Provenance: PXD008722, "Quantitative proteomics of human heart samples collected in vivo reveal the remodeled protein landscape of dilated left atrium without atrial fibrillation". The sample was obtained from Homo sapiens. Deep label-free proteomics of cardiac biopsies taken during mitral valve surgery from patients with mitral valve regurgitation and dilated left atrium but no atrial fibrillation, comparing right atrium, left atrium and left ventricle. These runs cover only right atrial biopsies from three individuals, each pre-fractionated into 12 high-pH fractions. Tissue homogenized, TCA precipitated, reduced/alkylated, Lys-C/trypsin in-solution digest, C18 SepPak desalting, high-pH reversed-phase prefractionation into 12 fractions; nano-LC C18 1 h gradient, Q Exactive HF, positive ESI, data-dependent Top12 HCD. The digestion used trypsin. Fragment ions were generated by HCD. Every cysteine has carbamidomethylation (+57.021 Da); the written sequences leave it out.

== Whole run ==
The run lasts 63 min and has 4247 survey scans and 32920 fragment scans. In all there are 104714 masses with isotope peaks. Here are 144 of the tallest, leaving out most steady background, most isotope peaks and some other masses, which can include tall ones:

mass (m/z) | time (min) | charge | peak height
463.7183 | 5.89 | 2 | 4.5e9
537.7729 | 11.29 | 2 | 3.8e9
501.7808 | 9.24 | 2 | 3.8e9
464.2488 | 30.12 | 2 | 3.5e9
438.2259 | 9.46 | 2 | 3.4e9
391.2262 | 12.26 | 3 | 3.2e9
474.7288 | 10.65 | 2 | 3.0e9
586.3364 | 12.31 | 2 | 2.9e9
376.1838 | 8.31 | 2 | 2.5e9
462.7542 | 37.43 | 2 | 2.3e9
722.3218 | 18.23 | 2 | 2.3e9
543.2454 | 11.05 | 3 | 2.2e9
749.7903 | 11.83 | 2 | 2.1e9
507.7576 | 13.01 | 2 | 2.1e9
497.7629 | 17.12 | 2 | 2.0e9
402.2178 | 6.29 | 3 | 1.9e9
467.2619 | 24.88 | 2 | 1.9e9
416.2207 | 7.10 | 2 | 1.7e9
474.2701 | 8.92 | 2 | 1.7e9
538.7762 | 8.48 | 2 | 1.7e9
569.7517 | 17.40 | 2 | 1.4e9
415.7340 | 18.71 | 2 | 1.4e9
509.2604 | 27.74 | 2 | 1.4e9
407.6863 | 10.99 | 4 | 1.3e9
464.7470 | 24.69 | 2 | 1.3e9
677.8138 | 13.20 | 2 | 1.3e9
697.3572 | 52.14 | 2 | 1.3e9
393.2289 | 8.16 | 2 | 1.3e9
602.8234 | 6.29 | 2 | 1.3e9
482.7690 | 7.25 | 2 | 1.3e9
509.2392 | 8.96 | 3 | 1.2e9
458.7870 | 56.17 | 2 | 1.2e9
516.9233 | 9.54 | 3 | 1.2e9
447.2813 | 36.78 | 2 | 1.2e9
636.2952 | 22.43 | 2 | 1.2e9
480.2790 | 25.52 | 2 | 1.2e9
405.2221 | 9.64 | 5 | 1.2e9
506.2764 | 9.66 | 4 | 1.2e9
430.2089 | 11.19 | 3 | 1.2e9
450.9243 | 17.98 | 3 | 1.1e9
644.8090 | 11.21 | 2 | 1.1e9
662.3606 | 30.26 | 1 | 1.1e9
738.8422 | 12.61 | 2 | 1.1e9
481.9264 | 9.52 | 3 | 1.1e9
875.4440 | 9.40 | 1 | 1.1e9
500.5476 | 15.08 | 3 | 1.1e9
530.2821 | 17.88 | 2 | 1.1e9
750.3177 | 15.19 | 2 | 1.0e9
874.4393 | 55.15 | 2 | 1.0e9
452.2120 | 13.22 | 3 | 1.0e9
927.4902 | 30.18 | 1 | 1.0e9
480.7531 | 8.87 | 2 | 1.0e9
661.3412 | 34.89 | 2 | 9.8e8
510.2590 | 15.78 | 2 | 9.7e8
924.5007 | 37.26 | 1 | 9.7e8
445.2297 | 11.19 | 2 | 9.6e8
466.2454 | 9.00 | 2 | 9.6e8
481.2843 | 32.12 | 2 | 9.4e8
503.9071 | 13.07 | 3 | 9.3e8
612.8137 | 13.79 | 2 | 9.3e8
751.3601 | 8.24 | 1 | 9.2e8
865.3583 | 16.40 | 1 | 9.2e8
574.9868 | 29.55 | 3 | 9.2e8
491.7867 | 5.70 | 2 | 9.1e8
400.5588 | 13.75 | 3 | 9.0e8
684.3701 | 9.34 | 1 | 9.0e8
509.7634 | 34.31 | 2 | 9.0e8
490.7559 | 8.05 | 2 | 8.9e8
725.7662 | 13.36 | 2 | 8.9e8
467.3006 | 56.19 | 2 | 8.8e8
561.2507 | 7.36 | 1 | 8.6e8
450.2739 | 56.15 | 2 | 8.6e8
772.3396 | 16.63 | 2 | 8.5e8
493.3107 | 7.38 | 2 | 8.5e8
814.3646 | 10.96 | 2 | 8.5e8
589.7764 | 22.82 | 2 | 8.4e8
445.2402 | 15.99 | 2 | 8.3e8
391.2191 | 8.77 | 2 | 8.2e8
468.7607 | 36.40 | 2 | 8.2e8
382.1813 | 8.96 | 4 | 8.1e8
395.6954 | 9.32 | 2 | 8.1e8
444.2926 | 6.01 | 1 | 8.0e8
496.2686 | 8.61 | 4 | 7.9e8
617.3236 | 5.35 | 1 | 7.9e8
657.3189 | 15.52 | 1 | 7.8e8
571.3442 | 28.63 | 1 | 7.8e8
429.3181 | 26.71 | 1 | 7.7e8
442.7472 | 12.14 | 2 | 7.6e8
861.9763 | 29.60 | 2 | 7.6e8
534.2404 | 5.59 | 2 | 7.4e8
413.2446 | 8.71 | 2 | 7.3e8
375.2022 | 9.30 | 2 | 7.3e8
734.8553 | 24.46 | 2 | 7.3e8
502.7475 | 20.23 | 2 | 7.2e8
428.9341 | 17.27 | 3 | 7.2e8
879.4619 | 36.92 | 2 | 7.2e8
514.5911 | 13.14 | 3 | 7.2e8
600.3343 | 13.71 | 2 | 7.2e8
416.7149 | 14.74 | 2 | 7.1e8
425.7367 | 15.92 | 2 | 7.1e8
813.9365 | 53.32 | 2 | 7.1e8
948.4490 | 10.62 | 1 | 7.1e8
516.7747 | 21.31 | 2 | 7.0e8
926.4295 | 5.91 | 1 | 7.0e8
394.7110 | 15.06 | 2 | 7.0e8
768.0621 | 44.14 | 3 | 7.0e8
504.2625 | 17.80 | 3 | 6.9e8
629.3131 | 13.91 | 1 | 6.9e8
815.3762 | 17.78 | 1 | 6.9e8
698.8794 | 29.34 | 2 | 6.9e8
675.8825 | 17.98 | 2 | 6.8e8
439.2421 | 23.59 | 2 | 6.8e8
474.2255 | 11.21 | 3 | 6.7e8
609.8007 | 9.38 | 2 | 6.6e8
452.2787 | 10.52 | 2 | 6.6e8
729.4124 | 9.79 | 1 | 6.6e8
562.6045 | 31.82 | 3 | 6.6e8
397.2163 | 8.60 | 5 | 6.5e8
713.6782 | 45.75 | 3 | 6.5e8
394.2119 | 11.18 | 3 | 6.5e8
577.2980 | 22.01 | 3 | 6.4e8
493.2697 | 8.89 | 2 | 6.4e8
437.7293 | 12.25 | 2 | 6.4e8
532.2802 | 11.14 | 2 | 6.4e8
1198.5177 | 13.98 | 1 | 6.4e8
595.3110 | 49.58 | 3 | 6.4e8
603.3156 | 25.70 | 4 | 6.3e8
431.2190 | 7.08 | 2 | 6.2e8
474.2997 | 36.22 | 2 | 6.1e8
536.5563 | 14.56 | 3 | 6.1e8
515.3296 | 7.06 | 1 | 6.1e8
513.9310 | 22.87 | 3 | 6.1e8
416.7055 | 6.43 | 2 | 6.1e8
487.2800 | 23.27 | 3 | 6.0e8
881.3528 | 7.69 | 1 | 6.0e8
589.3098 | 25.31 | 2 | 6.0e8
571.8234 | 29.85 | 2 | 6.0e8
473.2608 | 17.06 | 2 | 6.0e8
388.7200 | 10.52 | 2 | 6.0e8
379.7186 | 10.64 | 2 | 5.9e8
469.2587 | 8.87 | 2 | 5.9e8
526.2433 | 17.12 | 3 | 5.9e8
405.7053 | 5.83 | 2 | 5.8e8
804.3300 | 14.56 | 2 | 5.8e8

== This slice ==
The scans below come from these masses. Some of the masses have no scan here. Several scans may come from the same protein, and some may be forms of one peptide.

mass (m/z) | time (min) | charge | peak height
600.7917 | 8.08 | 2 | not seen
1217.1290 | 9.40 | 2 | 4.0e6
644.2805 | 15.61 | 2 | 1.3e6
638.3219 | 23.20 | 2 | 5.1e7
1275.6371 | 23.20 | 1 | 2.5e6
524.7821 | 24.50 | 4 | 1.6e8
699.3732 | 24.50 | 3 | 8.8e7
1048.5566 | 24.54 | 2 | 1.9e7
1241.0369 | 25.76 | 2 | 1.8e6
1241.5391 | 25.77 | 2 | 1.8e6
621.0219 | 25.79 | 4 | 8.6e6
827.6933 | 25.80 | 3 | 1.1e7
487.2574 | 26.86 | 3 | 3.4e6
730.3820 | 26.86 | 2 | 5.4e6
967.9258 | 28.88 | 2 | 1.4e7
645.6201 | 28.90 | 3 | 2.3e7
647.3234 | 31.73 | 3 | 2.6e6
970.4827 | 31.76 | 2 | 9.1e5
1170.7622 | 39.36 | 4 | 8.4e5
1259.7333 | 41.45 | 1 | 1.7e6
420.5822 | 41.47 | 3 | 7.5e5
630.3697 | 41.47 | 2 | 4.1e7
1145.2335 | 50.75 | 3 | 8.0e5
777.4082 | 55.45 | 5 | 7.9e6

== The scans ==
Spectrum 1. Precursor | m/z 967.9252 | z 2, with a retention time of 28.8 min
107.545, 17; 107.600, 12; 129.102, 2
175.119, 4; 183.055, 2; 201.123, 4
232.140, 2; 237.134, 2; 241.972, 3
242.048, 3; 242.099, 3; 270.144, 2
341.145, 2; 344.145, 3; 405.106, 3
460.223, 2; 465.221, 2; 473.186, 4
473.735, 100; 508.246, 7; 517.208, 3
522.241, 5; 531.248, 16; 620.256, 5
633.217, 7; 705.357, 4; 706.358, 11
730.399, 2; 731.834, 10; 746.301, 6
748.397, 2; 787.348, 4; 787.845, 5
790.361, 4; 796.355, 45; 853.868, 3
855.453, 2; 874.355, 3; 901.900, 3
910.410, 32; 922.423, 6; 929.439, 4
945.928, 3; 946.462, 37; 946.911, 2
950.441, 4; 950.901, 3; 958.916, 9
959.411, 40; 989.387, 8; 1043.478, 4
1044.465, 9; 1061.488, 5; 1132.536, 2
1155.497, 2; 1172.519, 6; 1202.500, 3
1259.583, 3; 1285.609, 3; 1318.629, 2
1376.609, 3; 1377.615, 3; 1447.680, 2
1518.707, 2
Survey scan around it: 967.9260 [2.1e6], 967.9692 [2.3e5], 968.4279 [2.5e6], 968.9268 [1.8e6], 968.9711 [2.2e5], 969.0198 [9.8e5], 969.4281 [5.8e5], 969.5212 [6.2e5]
Candidates:
* DIDECLQN(deam)GRICNNGR 99%
Source protein: Fibrillin-1 (FBN1, P35555)
Assignments: y(1) (175.119); a(2) (201.123); y(2) (232.140); b(3) (344.145); DEC internal (405.106); y(4) (460.223); y(8)-NH3^2 (465.221); b(4) (473.186); y(8)^2 (473.735); CLQN(deam) internal (517.208); y(9)^2 (531.248); y(5) (620.256); b(5) (633.217); y(12)^2 (731.834); b(6) (746.301); y(13)-H2O^2 (787.348); y(13)-NH3^2 (787.845); y(13)^2 (796.355); y(14)^2 (853.868); b(7) (874.355); y(15)-NH3^2 (901.900); y(15)^2 (910.410); y(8)-NH3 (929.439); y(8) (946.462); precursor-H2O^2 (958.916); precursor-NH3^2 (959.411); b(8) (989.387); y(9)-NH3 (1044.465); y(9) (1061.488); y(10)-NH3 (1172.519); b(10) (1202.500); y(11)-NH3 (1285.609)

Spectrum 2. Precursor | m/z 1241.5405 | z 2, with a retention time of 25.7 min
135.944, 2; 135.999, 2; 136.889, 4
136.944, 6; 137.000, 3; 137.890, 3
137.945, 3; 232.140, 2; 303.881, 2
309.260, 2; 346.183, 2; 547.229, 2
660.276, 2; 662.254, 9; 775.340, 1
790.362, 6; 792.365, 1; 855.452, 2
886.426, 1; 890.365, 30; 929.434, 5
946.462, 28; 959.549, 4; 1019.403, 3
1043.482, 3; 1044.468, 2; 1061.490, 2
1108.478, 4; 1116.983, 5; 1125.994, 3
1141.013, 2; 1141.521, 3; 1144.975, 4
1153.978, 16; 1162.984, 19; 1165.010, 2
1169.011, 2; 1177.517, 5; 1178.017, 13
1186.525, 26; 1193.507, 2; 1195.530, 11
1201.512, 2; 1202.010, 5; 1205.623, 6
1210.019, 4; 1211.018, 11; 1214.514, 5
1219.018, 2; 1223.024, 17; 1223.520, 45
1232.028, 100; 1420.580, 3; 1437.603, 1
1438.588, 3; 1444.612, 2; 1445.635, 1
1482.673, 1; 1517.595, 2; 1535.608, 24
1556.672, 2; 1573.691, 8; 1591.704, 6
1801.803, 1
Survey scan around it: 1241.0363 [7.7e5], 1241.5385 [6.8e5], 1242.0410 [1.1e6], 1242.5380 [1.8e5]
Candidates:
* TECRDIDECLQN(deam)GRICNNGR isolated at M+1 90%
Source protein: Fibrillin-1 (FBN1, P35555)
Assignments: y(2) (232.140); y(3) (346.183); b(4) (547.229); b(5) (662.254); b(6) (775.340); b(7) (890.365); y(8)-NH3 (929.434); y(8) (946.462); b(8) (1019.403); y(9)-NH3 (1044.468); y(9) (1061.490); y(18)-H2O^2 (1116.983); y(18)^2 (1125.994); b(19)-H2O^2 (1144.975); b(19)^2 (1153.978); precursor-H2O^2 (1232.028); b(11) (1420.580); y(12)-NH3 (1445.635); b(12)-H2O (1517.595); b(12) (1535.608); y(13)-H2O (1573.691); y(13) (1591.704); y(15)-H2O (1801.803)

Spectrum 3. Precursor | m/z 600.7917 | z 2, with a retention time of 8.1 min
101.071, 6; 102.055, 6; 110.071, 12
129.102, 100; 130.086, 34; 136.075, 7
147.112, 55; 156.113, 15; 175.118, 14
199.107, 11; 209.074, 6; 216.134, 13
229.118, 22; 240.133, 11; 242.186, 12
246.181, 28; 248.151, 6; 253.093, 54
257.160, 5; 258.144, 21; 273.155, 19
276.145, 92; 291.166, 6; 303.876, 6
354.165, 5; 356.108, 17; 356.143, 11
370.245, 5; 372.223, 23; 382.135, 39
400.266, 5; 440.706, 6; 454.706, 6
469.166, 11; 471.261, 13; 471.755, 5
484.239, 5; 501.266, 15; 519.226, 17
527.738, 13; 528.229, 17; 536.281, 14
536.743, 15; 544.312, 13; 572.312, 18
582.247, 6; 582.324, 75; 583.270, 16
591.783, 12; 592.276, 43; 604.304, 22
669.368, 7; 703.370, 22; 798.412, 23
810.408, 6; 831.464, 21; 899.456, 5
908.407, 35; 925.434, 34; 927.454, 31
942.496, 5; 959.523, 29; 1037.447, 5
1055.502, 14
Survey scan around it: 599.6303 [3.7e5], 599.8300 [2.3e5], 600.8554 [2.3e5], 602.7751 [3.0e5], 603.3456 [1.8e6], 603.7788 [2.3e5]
Candidates: none found

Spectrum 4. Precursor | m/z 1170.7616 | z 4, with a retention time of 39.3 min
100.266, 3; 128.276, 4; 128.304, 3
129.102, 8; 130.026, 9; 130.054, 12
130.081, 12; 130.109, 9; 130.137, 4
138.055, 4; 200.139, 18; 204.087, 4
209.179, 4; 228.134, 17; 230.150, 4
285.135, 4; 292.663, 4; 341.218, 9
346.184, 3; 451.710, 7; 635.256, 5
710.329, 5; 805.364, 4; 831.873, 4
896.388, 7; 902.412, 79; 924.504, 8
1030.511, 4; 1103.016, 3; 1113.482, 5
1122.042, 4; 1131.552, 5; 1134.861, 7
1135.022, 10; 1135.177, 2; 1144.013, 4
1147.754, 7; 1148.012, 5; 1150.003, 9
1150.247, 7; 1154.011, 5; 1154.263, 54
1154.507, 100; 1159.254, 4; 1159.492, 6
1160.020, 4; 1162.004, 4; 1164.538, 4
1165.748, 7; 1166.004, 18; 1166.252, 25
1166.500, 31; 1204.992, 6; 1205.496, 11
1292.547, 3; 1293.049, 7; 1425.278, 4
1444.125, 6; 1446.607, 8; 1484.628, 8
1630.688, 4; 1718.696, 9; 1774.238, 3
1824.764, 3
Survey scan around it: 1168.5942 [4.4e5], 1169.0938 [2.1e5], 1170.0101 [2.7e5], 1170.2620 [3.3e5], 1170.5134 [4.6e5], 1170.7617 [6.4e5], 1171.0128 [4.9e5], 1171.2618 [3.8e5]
Candidates:
* NLIGTYM(ox)CICGPGYQRRPDGEGCVDENECQTKPGICENGR isolated at M+3 60%
* NLIGTYMCICGP(ox)GYQRRPDGEGCVDENECQTKPGICENGR isolated at M+3 25%
Source protein: Fibrillin-1 (FBN1, P35555)
Assignments, assuming the first: a(2) (200.139); b(2) (228.134); TK internal (230.150); b(3) (341.218); y(3) (346.184); y(8)^2 (451.710); y(5) (635.256); y(12)^2 (710.329); y(7) (805.364); y(14)^2 (831.873); y(15)^2 (896.388); y(8) (902.412); y(9) (1030.511); y(10) (1131.552); b(19)^2 (1135.022); precursor-CH4SO^4 (1154.011); precursor-CH4SO^4+i (1154.263); b(20)-H2O^2 (1154.507); precursor-NH3^4 (1165.748); precursor-NH3^4+i (1166.004); precursor-NH3^4+2i (1166.252); precursor-NH3^4+3i (1166.500); y(21)^2 (1204.992); y(21)^2+i (1205.496)

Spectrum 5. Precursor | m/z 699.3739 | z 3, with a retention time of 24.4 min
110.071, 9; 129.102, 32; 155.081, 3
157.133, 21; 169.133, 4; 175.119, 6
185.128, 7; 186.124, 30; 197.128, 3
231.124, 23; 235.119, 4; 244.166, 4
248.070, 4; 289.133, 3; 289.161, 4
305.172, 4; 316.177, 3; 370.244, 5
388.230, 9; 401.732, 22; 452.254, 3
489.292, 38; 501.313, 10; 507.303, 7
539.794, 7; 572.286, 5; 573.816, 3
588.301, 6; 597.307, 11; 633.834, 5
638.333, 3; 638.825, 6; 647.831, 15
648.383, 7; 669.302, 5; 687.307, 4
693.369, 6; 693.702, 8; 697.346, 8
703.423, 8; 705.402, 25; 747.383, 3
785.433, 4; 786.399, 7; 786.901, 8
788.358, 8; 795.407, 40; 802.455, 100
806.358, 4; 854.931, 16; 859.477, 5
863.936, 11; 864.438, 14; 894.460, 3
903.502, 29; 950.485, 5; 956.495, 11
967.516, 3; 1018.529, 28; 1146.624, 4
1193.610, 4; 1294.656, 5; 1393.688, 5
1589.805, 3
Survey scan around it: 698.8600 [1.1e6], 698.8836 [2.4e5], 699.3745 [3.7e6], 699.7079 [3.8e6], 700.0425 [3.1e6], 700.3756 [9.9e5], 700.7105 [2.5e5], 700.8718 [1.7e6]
Candidates:
* ALGKHPVSCKDTPGFIVNR 99%
Source protein: Hydroxyacyl-coenzyme A dehydrogenase, mitochondrial (HADH, Q16836)
Assignments: imm H (110.071); PG internal (155.081); a(2) (157.133); PV-CO internal (169.133); y(1) (175.119); b(2) (185.128); GK internal (186.124); PV internal (197.128); HP internal (235.119); SC internal (248.070); CK internal (289.133); y(2) (289.161); b(4) (370.244); y(3) (388.230); y(7)^2 (401.732); y(8)^2 (452.254); b(5)-H2O (489.292); y(4) (501.313); b(5) (507.303); b(10)^2 (539.794); PVSCK internal (572.286); y(10)^2 (573.816); b(11)-H2O^2 (588.301); b(11)^2 (597.307); b(12)-H2O^2 (638.825); b(12)^2 (647.831); y(5) (648.383); PVSCKD internal (687.307); precursor-H2O^3 (693.369); precursor-NH3^3 (693.702); y(12)^2 (697.346); b(7) (703.423); y(6) (705.402); y(7)-NH3 (785.433); y(14)-H2O^2 (786.399); y(14)-NH3^2 (786.901); y(14)^2 (795.407); y(7) (802.455); y(15)^2 (863.936); y(15)^2+i (864.438); y(8) (903.502); b(9) (950.485); y(17)^2 (956.495); y(9) (1018.529); y(10) (1146.624); b(11) (1193.610); b(12) (1294.656); y(12) (1393.688); y(14) (1589.805)

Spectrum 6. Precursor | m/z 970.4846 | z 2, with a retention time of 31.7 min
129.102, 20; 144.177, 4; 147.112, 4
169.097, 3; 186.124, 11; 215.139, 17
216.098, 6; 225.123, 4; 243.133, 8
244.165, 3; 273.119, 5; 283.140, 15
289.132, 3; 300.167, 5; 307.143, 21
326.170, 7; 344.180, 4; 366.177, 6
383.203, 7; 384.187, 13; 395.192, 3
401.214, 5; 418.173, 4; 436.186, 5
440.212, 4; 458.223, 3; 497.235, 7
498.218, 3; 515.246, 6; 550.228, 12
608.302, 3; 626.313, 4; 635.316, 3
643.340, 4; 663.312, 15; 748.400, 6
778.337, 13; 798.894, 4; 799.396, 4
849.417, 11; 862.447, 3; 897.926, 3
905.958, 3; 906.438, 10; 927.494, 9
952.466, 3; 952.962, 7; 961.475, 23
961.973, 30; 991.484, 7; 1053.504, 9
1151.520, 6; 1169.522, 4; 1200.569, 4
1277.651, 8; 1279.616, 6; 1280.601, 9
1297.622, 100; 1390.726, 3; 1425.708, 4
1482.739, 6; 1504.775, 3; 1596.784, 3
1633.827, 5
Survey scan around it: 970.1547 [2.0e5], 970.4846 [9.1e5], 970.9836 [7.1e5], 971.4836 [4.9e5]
Candidates:
* EITNGKPFFKDINECK 99%
Source protein: Fibrillin-1 (FBN1, P35555)
Assignments: y(1)-H2O (129.102); y(1) (147.112); GK internal (186.124); a(2) (215.139); TN internal (216.098); b(2)-H2O (225.123); b(2) (243.133); TNG internal (273.119); y(2)-H2O (289.132); NGK internal (300.167); y(2) (307.143); b(3)-H2O (326.170); b(3) (344.180); TNGK internal (401.214); y(3)-H2O (418.173); y(3) (436.186); b(4)-H2O (440.212); b(4) (458.223); b(5)-H2O (497.235); b(5)-NH3 (498.218); b(5) (515.246); y(4) (550.228); b(6)-NH3 (626.313); PFFKD internal (635.316); b(6) (643.340); y(5) (663.312); PFFKDI internal (748.400); y(6) (778.337); y(13)^2 (798.894); y(13)^2+i (799.396); y(14)^2 (849.417); y(15)^2 (905.958); y(7) (906.438); precursor-H2O^2 (961.475); precursor-NH3^2 (961.973); y(8) (1053.504); y(9) (1200.569); b(11) (1277.651); y(10)-H2O (1279.616); y(10)-NH3 (1280.601); y(10) (1297.622); b(12) (1390.726); y(11) (1425.708); y(12) (1482.739); b(13) (1504.775); y(13) (1596.784); b(14) (1633.827)

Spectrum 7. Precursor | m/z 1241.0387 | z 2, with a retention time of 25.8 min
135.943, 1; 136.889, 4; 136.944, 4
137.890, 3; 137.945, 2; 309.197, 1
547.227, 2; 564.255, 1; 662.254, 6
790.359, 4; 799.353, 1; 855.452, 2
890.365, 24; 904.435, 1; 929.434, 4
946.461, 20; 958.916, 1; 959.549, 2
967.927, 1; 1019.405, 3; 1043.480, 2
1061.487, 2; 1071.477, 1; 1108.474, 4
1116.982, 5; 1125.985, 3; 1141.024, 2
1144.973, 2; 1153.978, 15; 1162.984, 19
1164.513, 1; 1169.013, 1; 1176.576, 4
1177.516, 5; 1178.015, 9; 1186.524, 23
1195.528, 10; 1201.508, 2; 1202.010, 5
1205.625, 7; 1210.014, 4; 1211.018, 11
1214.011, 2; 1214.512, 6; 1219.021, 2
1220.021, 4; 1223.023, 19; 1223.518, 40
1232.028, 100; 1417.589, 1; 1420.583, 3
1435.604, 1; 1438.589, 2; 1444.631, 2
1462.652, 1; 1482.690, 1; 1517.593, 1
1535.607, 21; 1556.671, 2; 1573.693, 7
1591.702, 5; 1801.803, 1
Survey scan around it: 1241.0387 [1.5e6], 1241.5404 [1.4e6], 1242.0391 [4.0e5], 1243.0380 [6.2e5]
Relative to scan 1, this peptide measures about 546.23 Da heavier. Recurring here: that scan's y(8) and y(9). Shifted by that mass: that scan's b(3) to 890.365 (b(7) here), b(4) to 1019.405 (b(8) here), b(7) to 1420.583 (b(11) here), b(8) to 1535.607 (b(12) here).
Candidates:
* TECRDIDECLQN(deam)GRICNNGR 90%
Source protein: Fibrillin-1 (FBN1, P35555)
Assignments: b(4) (547.227); b(5) (662.254); b(7) (890.365); y(8)-NH3 (929.434); y(8) (946.461); y(16)-H2O^2 (958.916); y(16)^2 (967.927); b(8) (1019.405); y(9) (1061.487); y(18)-H2O^2 (1116.982); y(18)^2 (1125.985); b(19)-H2O^2 (1144.973); b(19)^2 (1153.978); precursor-H2O^2 (1232.028); b(11) (1420.583); y(12) (1462.652); b(12)-H2O (1517.593); b(12) (1535.607); y(13)-H2O (1573.693); y(13) (1591.702); y(15)-H2O (1801.803)

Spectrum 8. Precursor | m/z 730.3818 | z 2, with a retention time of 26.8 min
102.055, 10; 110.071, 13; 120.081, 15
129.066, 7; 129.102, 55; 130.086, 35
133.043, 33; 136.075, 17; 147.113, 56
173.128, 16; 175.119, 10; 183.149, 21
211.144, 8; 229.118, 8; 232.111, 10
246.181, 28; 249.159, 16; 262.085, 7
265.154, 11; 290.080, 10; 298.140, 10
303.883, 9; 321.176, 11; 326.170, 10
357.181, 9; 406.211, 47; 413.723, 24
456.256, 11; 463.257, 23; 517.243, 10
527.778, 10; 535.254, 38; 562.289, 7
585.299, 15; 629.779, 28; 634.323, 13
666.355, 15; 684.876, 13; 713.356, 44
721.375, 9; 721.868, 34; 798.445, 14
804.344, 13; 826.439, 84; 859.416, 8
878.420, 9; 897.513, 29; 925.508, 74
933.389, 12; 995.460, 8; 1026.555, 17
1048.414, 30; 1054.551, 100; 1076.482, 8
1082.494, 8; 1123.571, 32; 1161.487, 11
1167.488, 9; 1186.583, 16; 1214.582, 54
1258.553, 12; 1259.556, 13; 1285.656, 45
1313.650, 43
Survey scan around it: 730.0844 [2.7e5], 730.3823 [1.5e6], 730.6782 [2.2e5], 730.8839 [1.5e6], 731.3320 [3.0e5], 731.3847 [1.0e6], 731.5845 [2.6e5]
Candidates:
* RVAEEQLVECVK 99%
Source protein: Plasmalemma vesicle-associated protein (PLVAP, Q9BX97)
Assignments: imm E (102.055); y(1)-H2O (129.102); y(1)-NH3 (130.086); imm C(cam) (133.043); y(1) (147.113); VE internal (229.118); y(2) (246.181); EC-CO internal (262.085); EC internal (290.080); b(6)^2 (357.181); y(3) (406.211); b(7)^2 (413.723); b(4) (456.256); b(8)^2 (463.257); y(4)-H2O (517.243); b(9)^2 (527.778); y(4) (535.254); b(5) (585.299); y(5) (634.323); b(6) (713.356); precursor-H2O^2 (721.375); precursor-NH3^2 (721.868); a(7) (798.445); b(7) (826.439); a(8) (897.513); b(8) (925.508); a(9) (1026.555); b(9) (1054.551); y(10)-H2O (1186.583); b(10) (1214.582); a(11) (1285.656); b(11) (1313.650)

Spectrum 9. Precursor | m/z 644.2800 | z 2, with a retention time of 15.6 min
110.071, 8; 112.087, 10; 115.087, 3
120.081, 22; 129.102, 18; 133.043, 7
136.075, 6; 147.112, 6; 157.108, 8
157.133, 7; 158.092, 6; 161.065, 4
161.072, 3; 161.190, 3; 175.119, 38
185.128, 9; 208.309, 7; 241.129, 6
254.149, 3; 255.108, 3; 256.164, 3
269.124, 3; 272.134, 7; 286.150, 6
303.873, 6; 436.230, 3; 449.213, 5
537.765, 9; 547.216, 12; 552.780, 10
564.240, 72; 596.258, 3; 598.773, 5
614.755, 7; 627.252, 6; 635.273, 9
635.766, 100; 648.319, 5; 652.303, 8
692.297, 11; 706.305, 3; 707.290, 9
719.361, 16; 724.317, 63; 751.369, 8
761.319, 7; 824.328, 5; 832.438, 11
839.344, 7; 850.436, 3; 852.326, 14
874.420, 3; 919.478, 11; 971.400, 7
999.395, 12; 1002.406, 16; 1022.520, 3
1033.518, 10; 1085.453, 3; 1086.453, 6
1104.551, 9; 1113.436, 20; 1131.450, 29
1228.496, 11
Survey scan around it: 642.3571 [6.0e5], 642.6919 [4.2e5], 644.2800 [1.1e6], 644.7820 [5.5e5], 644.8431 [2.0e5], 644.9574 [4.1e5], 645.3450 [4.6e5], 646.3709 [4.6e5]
Candidates:
* REYDQCFNR 99%
Source protein: TP53-regulated inhibitor of apoptosis 1 (TRIAP1, O43715)
Assignments: imm R-NH3 (112.087); imm F (120.081); imm C(cam) (133.043); imm Y (136.075); y(1)-H2O (157.108); y(1)-NH3 (158.092); y(1) (175.119); b(2)-NH3 (269.124); y(2)-NH3 (272.134); b(2) (286.150); y(3) (436.230); b(3) (449.213); b(4)-NH3 (547.216); b(4) (564.240); y(4) (596.258); precursor-H2O^2 (635.273); precursor-NH3^2 (635.766); b(5) (692.297); y(5)-NH3 (707.290); y(5) (724.317); a(6) (824.328); y(6) (839.344); b(6) (852.326); a(7) (971.400); b(7) (999.395); y(7) (1002.406); b(8) (1113.436); y(8) (1131.450)

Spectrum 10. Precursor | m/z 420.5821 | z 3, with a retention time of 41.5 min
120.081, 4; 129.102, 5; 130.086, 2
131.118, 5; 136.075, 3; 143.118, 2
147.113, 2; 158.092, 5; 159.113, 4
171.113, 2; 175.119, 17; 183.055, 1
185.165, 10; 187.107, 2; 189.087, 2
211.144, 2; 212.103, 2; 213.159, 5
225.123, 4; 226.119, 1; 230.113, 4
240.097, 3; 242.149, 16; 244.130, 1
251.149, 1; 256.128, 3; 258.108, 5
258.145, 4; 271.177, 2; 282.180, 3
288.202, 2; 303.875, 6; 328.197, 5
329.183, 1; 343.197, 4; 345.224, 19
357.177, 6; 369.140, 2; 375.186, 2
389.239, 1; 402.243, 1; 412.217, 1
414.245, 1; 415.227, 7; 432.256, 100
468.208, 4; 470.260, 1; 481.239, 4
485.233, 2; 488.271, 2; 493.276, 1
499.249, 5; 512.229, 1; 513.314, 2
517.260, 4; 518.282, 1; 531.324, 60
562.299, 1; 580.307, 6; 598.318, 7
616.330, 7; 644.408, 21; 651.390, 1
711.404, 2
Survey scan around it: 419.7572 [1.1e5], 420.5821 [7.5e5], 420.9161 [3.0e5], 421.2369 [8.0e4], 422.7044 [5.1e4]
Candidates:
* LQTSSVLVSGLR 99%
Source protein: Ubiquitin-like modifier-activating enzyme 1 (UBA1, P22314)
Assignments: GL-CO internal (143.118); y(1)-NH3 (158.092); SV-CO internal (159.113); GL internal (171.113); y(1) (175.119); VL-CO internal (185.165); SV internal (187.107); TS internal (189.087); QT-H2O internal (212.103); VL internal (213.159); b(2)-NH3 (225.123); VSG-H2O internal (226.119); QT internal (230.113); b(2) (242.149); VSG internal (244.130); SGL internal (258.145); y(2)-NH3 (271.177); y(2) (288.202); y(3)-NH3 (328.197); b(3) (343.197); y(3) (345.224); TSSV internal (375.186); b(4)-H2O (412.217); y(4)-H2O (414.245); y(4)-NH3 (415.227); y(4) (432.256); b(5)-H2O (499.249); y(5)-H2O (513.314); b(5) (517.260); y(5) (531.324); b(6)-H2O (598.318); b(6) (616.330); y(6) (644.408); b(7)-H2O (711.404)

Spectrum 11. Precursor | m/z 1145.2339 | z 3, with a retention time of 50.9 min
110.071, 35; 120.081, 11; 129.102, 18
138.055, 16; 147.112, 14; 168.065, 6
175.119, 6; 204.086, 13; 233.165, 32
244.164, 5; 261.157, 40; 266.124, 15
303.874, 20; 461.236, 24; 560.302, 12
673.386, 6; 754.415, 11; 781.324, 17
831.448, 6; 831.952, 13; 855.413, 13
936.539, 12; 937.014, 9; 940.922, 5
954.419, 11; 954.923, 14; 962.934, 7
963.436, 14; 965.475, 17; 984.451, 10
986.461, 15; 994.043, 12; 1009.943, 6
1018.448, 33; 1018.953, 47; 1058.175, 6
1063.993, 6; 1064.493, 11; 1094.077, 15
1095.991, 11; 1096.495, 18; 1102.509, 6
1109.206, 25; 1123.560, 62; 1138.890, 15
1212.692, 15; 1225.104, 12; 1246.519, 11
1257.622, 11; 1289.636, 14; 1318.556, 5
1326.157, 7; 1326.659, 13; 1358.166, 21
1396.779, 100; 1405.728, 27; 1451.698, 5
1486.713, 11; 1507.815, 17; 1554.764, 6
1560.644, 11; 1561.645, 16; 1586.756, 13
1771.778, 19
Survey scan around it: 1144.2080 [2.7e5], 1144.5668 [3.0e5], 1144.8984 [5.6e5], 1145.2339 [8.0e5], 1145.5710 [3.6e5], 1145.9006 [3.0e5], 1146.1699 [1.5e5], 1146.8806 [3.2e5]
Candidates:
* FIVDGWHEM(ox)DAENPLHQ(deam)PSPSLNKLVAENK isolated at M+1 60%
* FIVDGWHEM(ox)DAEN(deam)PLHQPSPSLNKLVAENK isolated at M+1 25%
Source protein: Hydroxyacyl-coenzyme A dehydrogenase, mitochondrial (HADH, Q16836)
Assignments, assuming the first: imm H (110.071); imm F (120.081); y(1)-H2O (129.102); y(1) (147.112); a(2) (233.165); b(2) (261.157); y(4) (461.236); y(5) (560.302); y(6) (673.386); y(14)-H2O^2 (754.415); y(15)^2 (831.952); b(7) (855.413); y(17)^2 (937.014); b(16)^2 (954.419); b(16)^2+i (954.923); b(8) (984.451); y(18)^2 (994.043); b(17)-H2O^2 (1009.943); b(17)^2 (1018.953); y(28)^3 (1058.175); y(20)^2 (1094.077); precursor-CH4SO^3 (1123.560); precursor-H2O^3 (1138.890); y(11) (1212.692); y(22)^2 (1225.104); b(10) (1246.519); y(23)-CH4SO^2 (1257.622); y(23)^2 (1289.636); y(24)-CH4SO^2 (1326.157); y(24)-CH4SO^2+i (1326.659); y(24)^2 (1358.166); y(13) (1396.779); b(26)^2 (1486.713); y(14)-H2O (1507.815); b(13) (1560.644); b(13)+i (1561.645); b(28)^2 (1586.756)

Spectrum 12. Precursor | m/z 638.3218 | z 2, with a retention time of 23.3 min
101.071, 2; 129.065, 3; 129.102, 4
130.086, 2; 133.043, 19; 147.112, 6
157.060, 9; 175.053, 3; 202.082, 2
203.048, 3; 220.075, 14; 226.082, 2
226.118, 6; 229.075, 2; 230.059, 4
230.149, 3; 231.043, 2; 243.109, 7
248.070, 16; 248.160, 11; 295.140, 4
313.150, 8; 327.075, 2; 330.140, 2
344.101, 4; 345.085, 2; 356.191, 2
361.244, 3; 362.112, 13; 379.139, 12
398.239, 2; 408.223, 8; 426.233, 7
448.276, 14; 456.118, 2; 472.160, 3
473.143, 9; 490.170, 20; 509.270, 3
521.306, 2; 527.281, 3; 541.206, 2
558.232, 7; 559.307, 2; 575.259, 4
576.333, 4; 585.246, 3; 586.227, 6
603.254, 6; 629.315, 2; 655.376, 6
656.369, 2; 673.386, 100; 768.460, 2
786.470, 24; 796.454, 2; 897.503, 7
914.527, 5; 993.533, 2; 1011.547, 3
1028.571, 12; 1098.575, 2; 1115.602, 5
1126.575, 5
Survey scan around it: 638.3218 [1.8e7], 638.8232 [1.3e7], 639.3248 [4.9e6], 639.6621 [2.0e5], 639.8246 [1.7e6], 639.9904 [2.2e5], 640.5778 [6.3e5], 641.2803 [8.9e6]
Candidates:
* CSNQLPQSITK 99%
Source protein: Fibrillin-1 (FBN1, P35555)
Assignments: imm Q (101.071); y(1)-H2O (129.102); y(1)-NH3 (130.086); a(1) (133.043); y(1) (147.112); SN internal (202.082); a(2) (220.075); PQ internal (226.118); b(2)-H2O (230.059); y(2)-H2O (230.149); NQ internal (243.109); b(2) (248.070); y(2) (248.160); PQS-H2O internal (295.140); PQS internal (313.150); SNQ internal (330.140); b(3)-H2O (344.101); b(3)-NH3 (345.085); NQL internal (356.191); y(3) (361.244); b(3) (362.112); LPQS internal (426.233); y(4) (448.276); b(4)-H2O (472.160); b(4)-NH3 (473.143); b(4) (490.170); PQSIT internal (527.281); y(5)-NH3 (559.307); a(5) (575.259); y(5) (576.333); b(5)-H2O (585.246); b(5)-NH3 (586.227); b(5) (603.254); precursor-H2O^2 (629.315); y(6)-H2O (655.376); y(6) (673.386); y(7)-H2O (768.460); y(7) (786.470); y(8)-NH3 (897.503); y(8) (914.527); y(9)-NH3 (1011.547); y(9) (1028.571); y(10)-NH3 (1098.575); y(10) (1115.602)

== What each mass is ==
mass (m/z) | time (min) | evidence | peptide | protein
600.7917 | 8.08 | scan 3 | no label | -
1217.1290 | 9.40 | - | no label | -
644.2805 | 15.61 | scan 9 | REYDQCFNR | TRIAP1
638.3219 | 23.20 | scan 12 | CSNQLPQSITK | FBN1
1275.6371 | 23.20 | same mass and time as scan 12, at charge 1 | CSNQLPQSITK | FBN1
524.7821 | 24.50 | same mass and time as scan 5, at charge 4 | ALGKHPVSCKDTPGFIVNR | HADH
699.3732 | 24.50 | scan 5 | ALGKHPVSCKDTPGFIVNR | HADH
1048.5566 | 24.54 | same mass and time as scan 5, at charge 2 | ALGKHPVSCKDTPGFIVNR | HADH
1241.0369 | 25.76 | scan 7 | TECRDIDECLQN(deam)GRICNNGR | FBN1
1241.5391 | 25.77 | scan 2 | TECRDIDECLQN(deam)GRICNNGR isolated at M+1 | FBN1
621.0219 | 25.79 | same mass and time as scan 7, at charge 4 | TECRDIDECLQN(deam)GRICNNGR | FBN1
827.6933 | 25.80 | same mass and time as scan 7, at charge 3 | TECRDIDECLQN(deam)GRICNNGR | FBN1
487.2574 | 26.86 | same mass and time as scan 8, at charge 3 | RVAEEQLVECVK | PLVAP
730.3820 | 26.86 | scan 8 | RVAEEQLVECVK | PLVAP
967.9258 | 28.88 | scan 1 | DIDECLQN(deam)GRICNNGR | FBN1
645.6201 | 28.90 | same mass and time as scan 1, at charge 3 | DIDECLQN(deam)GRICNNGR | FBN1
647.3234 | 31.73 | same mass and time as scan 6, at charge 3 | EITNGKPFFKDINECK | FBN1
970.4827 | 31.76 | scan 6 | EITNGKPFFKDINECK | FBN1
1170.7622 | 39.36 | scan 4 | NLIGTYM(ox)CICGPGYQRRPDGEGCVDENECQTKPGICENGR isolated at M+3 (site uncertain) | FBN1
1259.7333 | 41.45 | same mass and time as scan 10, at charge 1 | LQTSSVLVSGLR | UBA1
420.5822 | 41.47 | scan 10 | LQTSSVLVSGLR | UBA1
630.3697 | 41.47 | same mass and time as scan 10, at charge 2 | LQTSSVLVSGLR | UBA1
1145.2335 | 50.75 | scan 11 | FIVDGWHEM(ox)DAENPLHQ(deam)PSPSLNKLVAENK isolated at M+1 (uncertain) | HADH
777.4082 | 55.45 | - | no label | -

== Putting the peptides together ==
- Scans 1, 2, 4, 6, 7 and 12: 5 peptides of Fibrillin-1 (FBN1, P35555). These scans cover residues 345-355, 526-545, 1018-1033 and 2267-2306 of its 2871 residues.
- Scans 5 and 11: 2 peptides of Hydroxyacyl-coenzyme A dehydrogenase, mitochondrial (HADH, Q16836). These scans cover residues 203-221 and 272-301 of its 314 residues.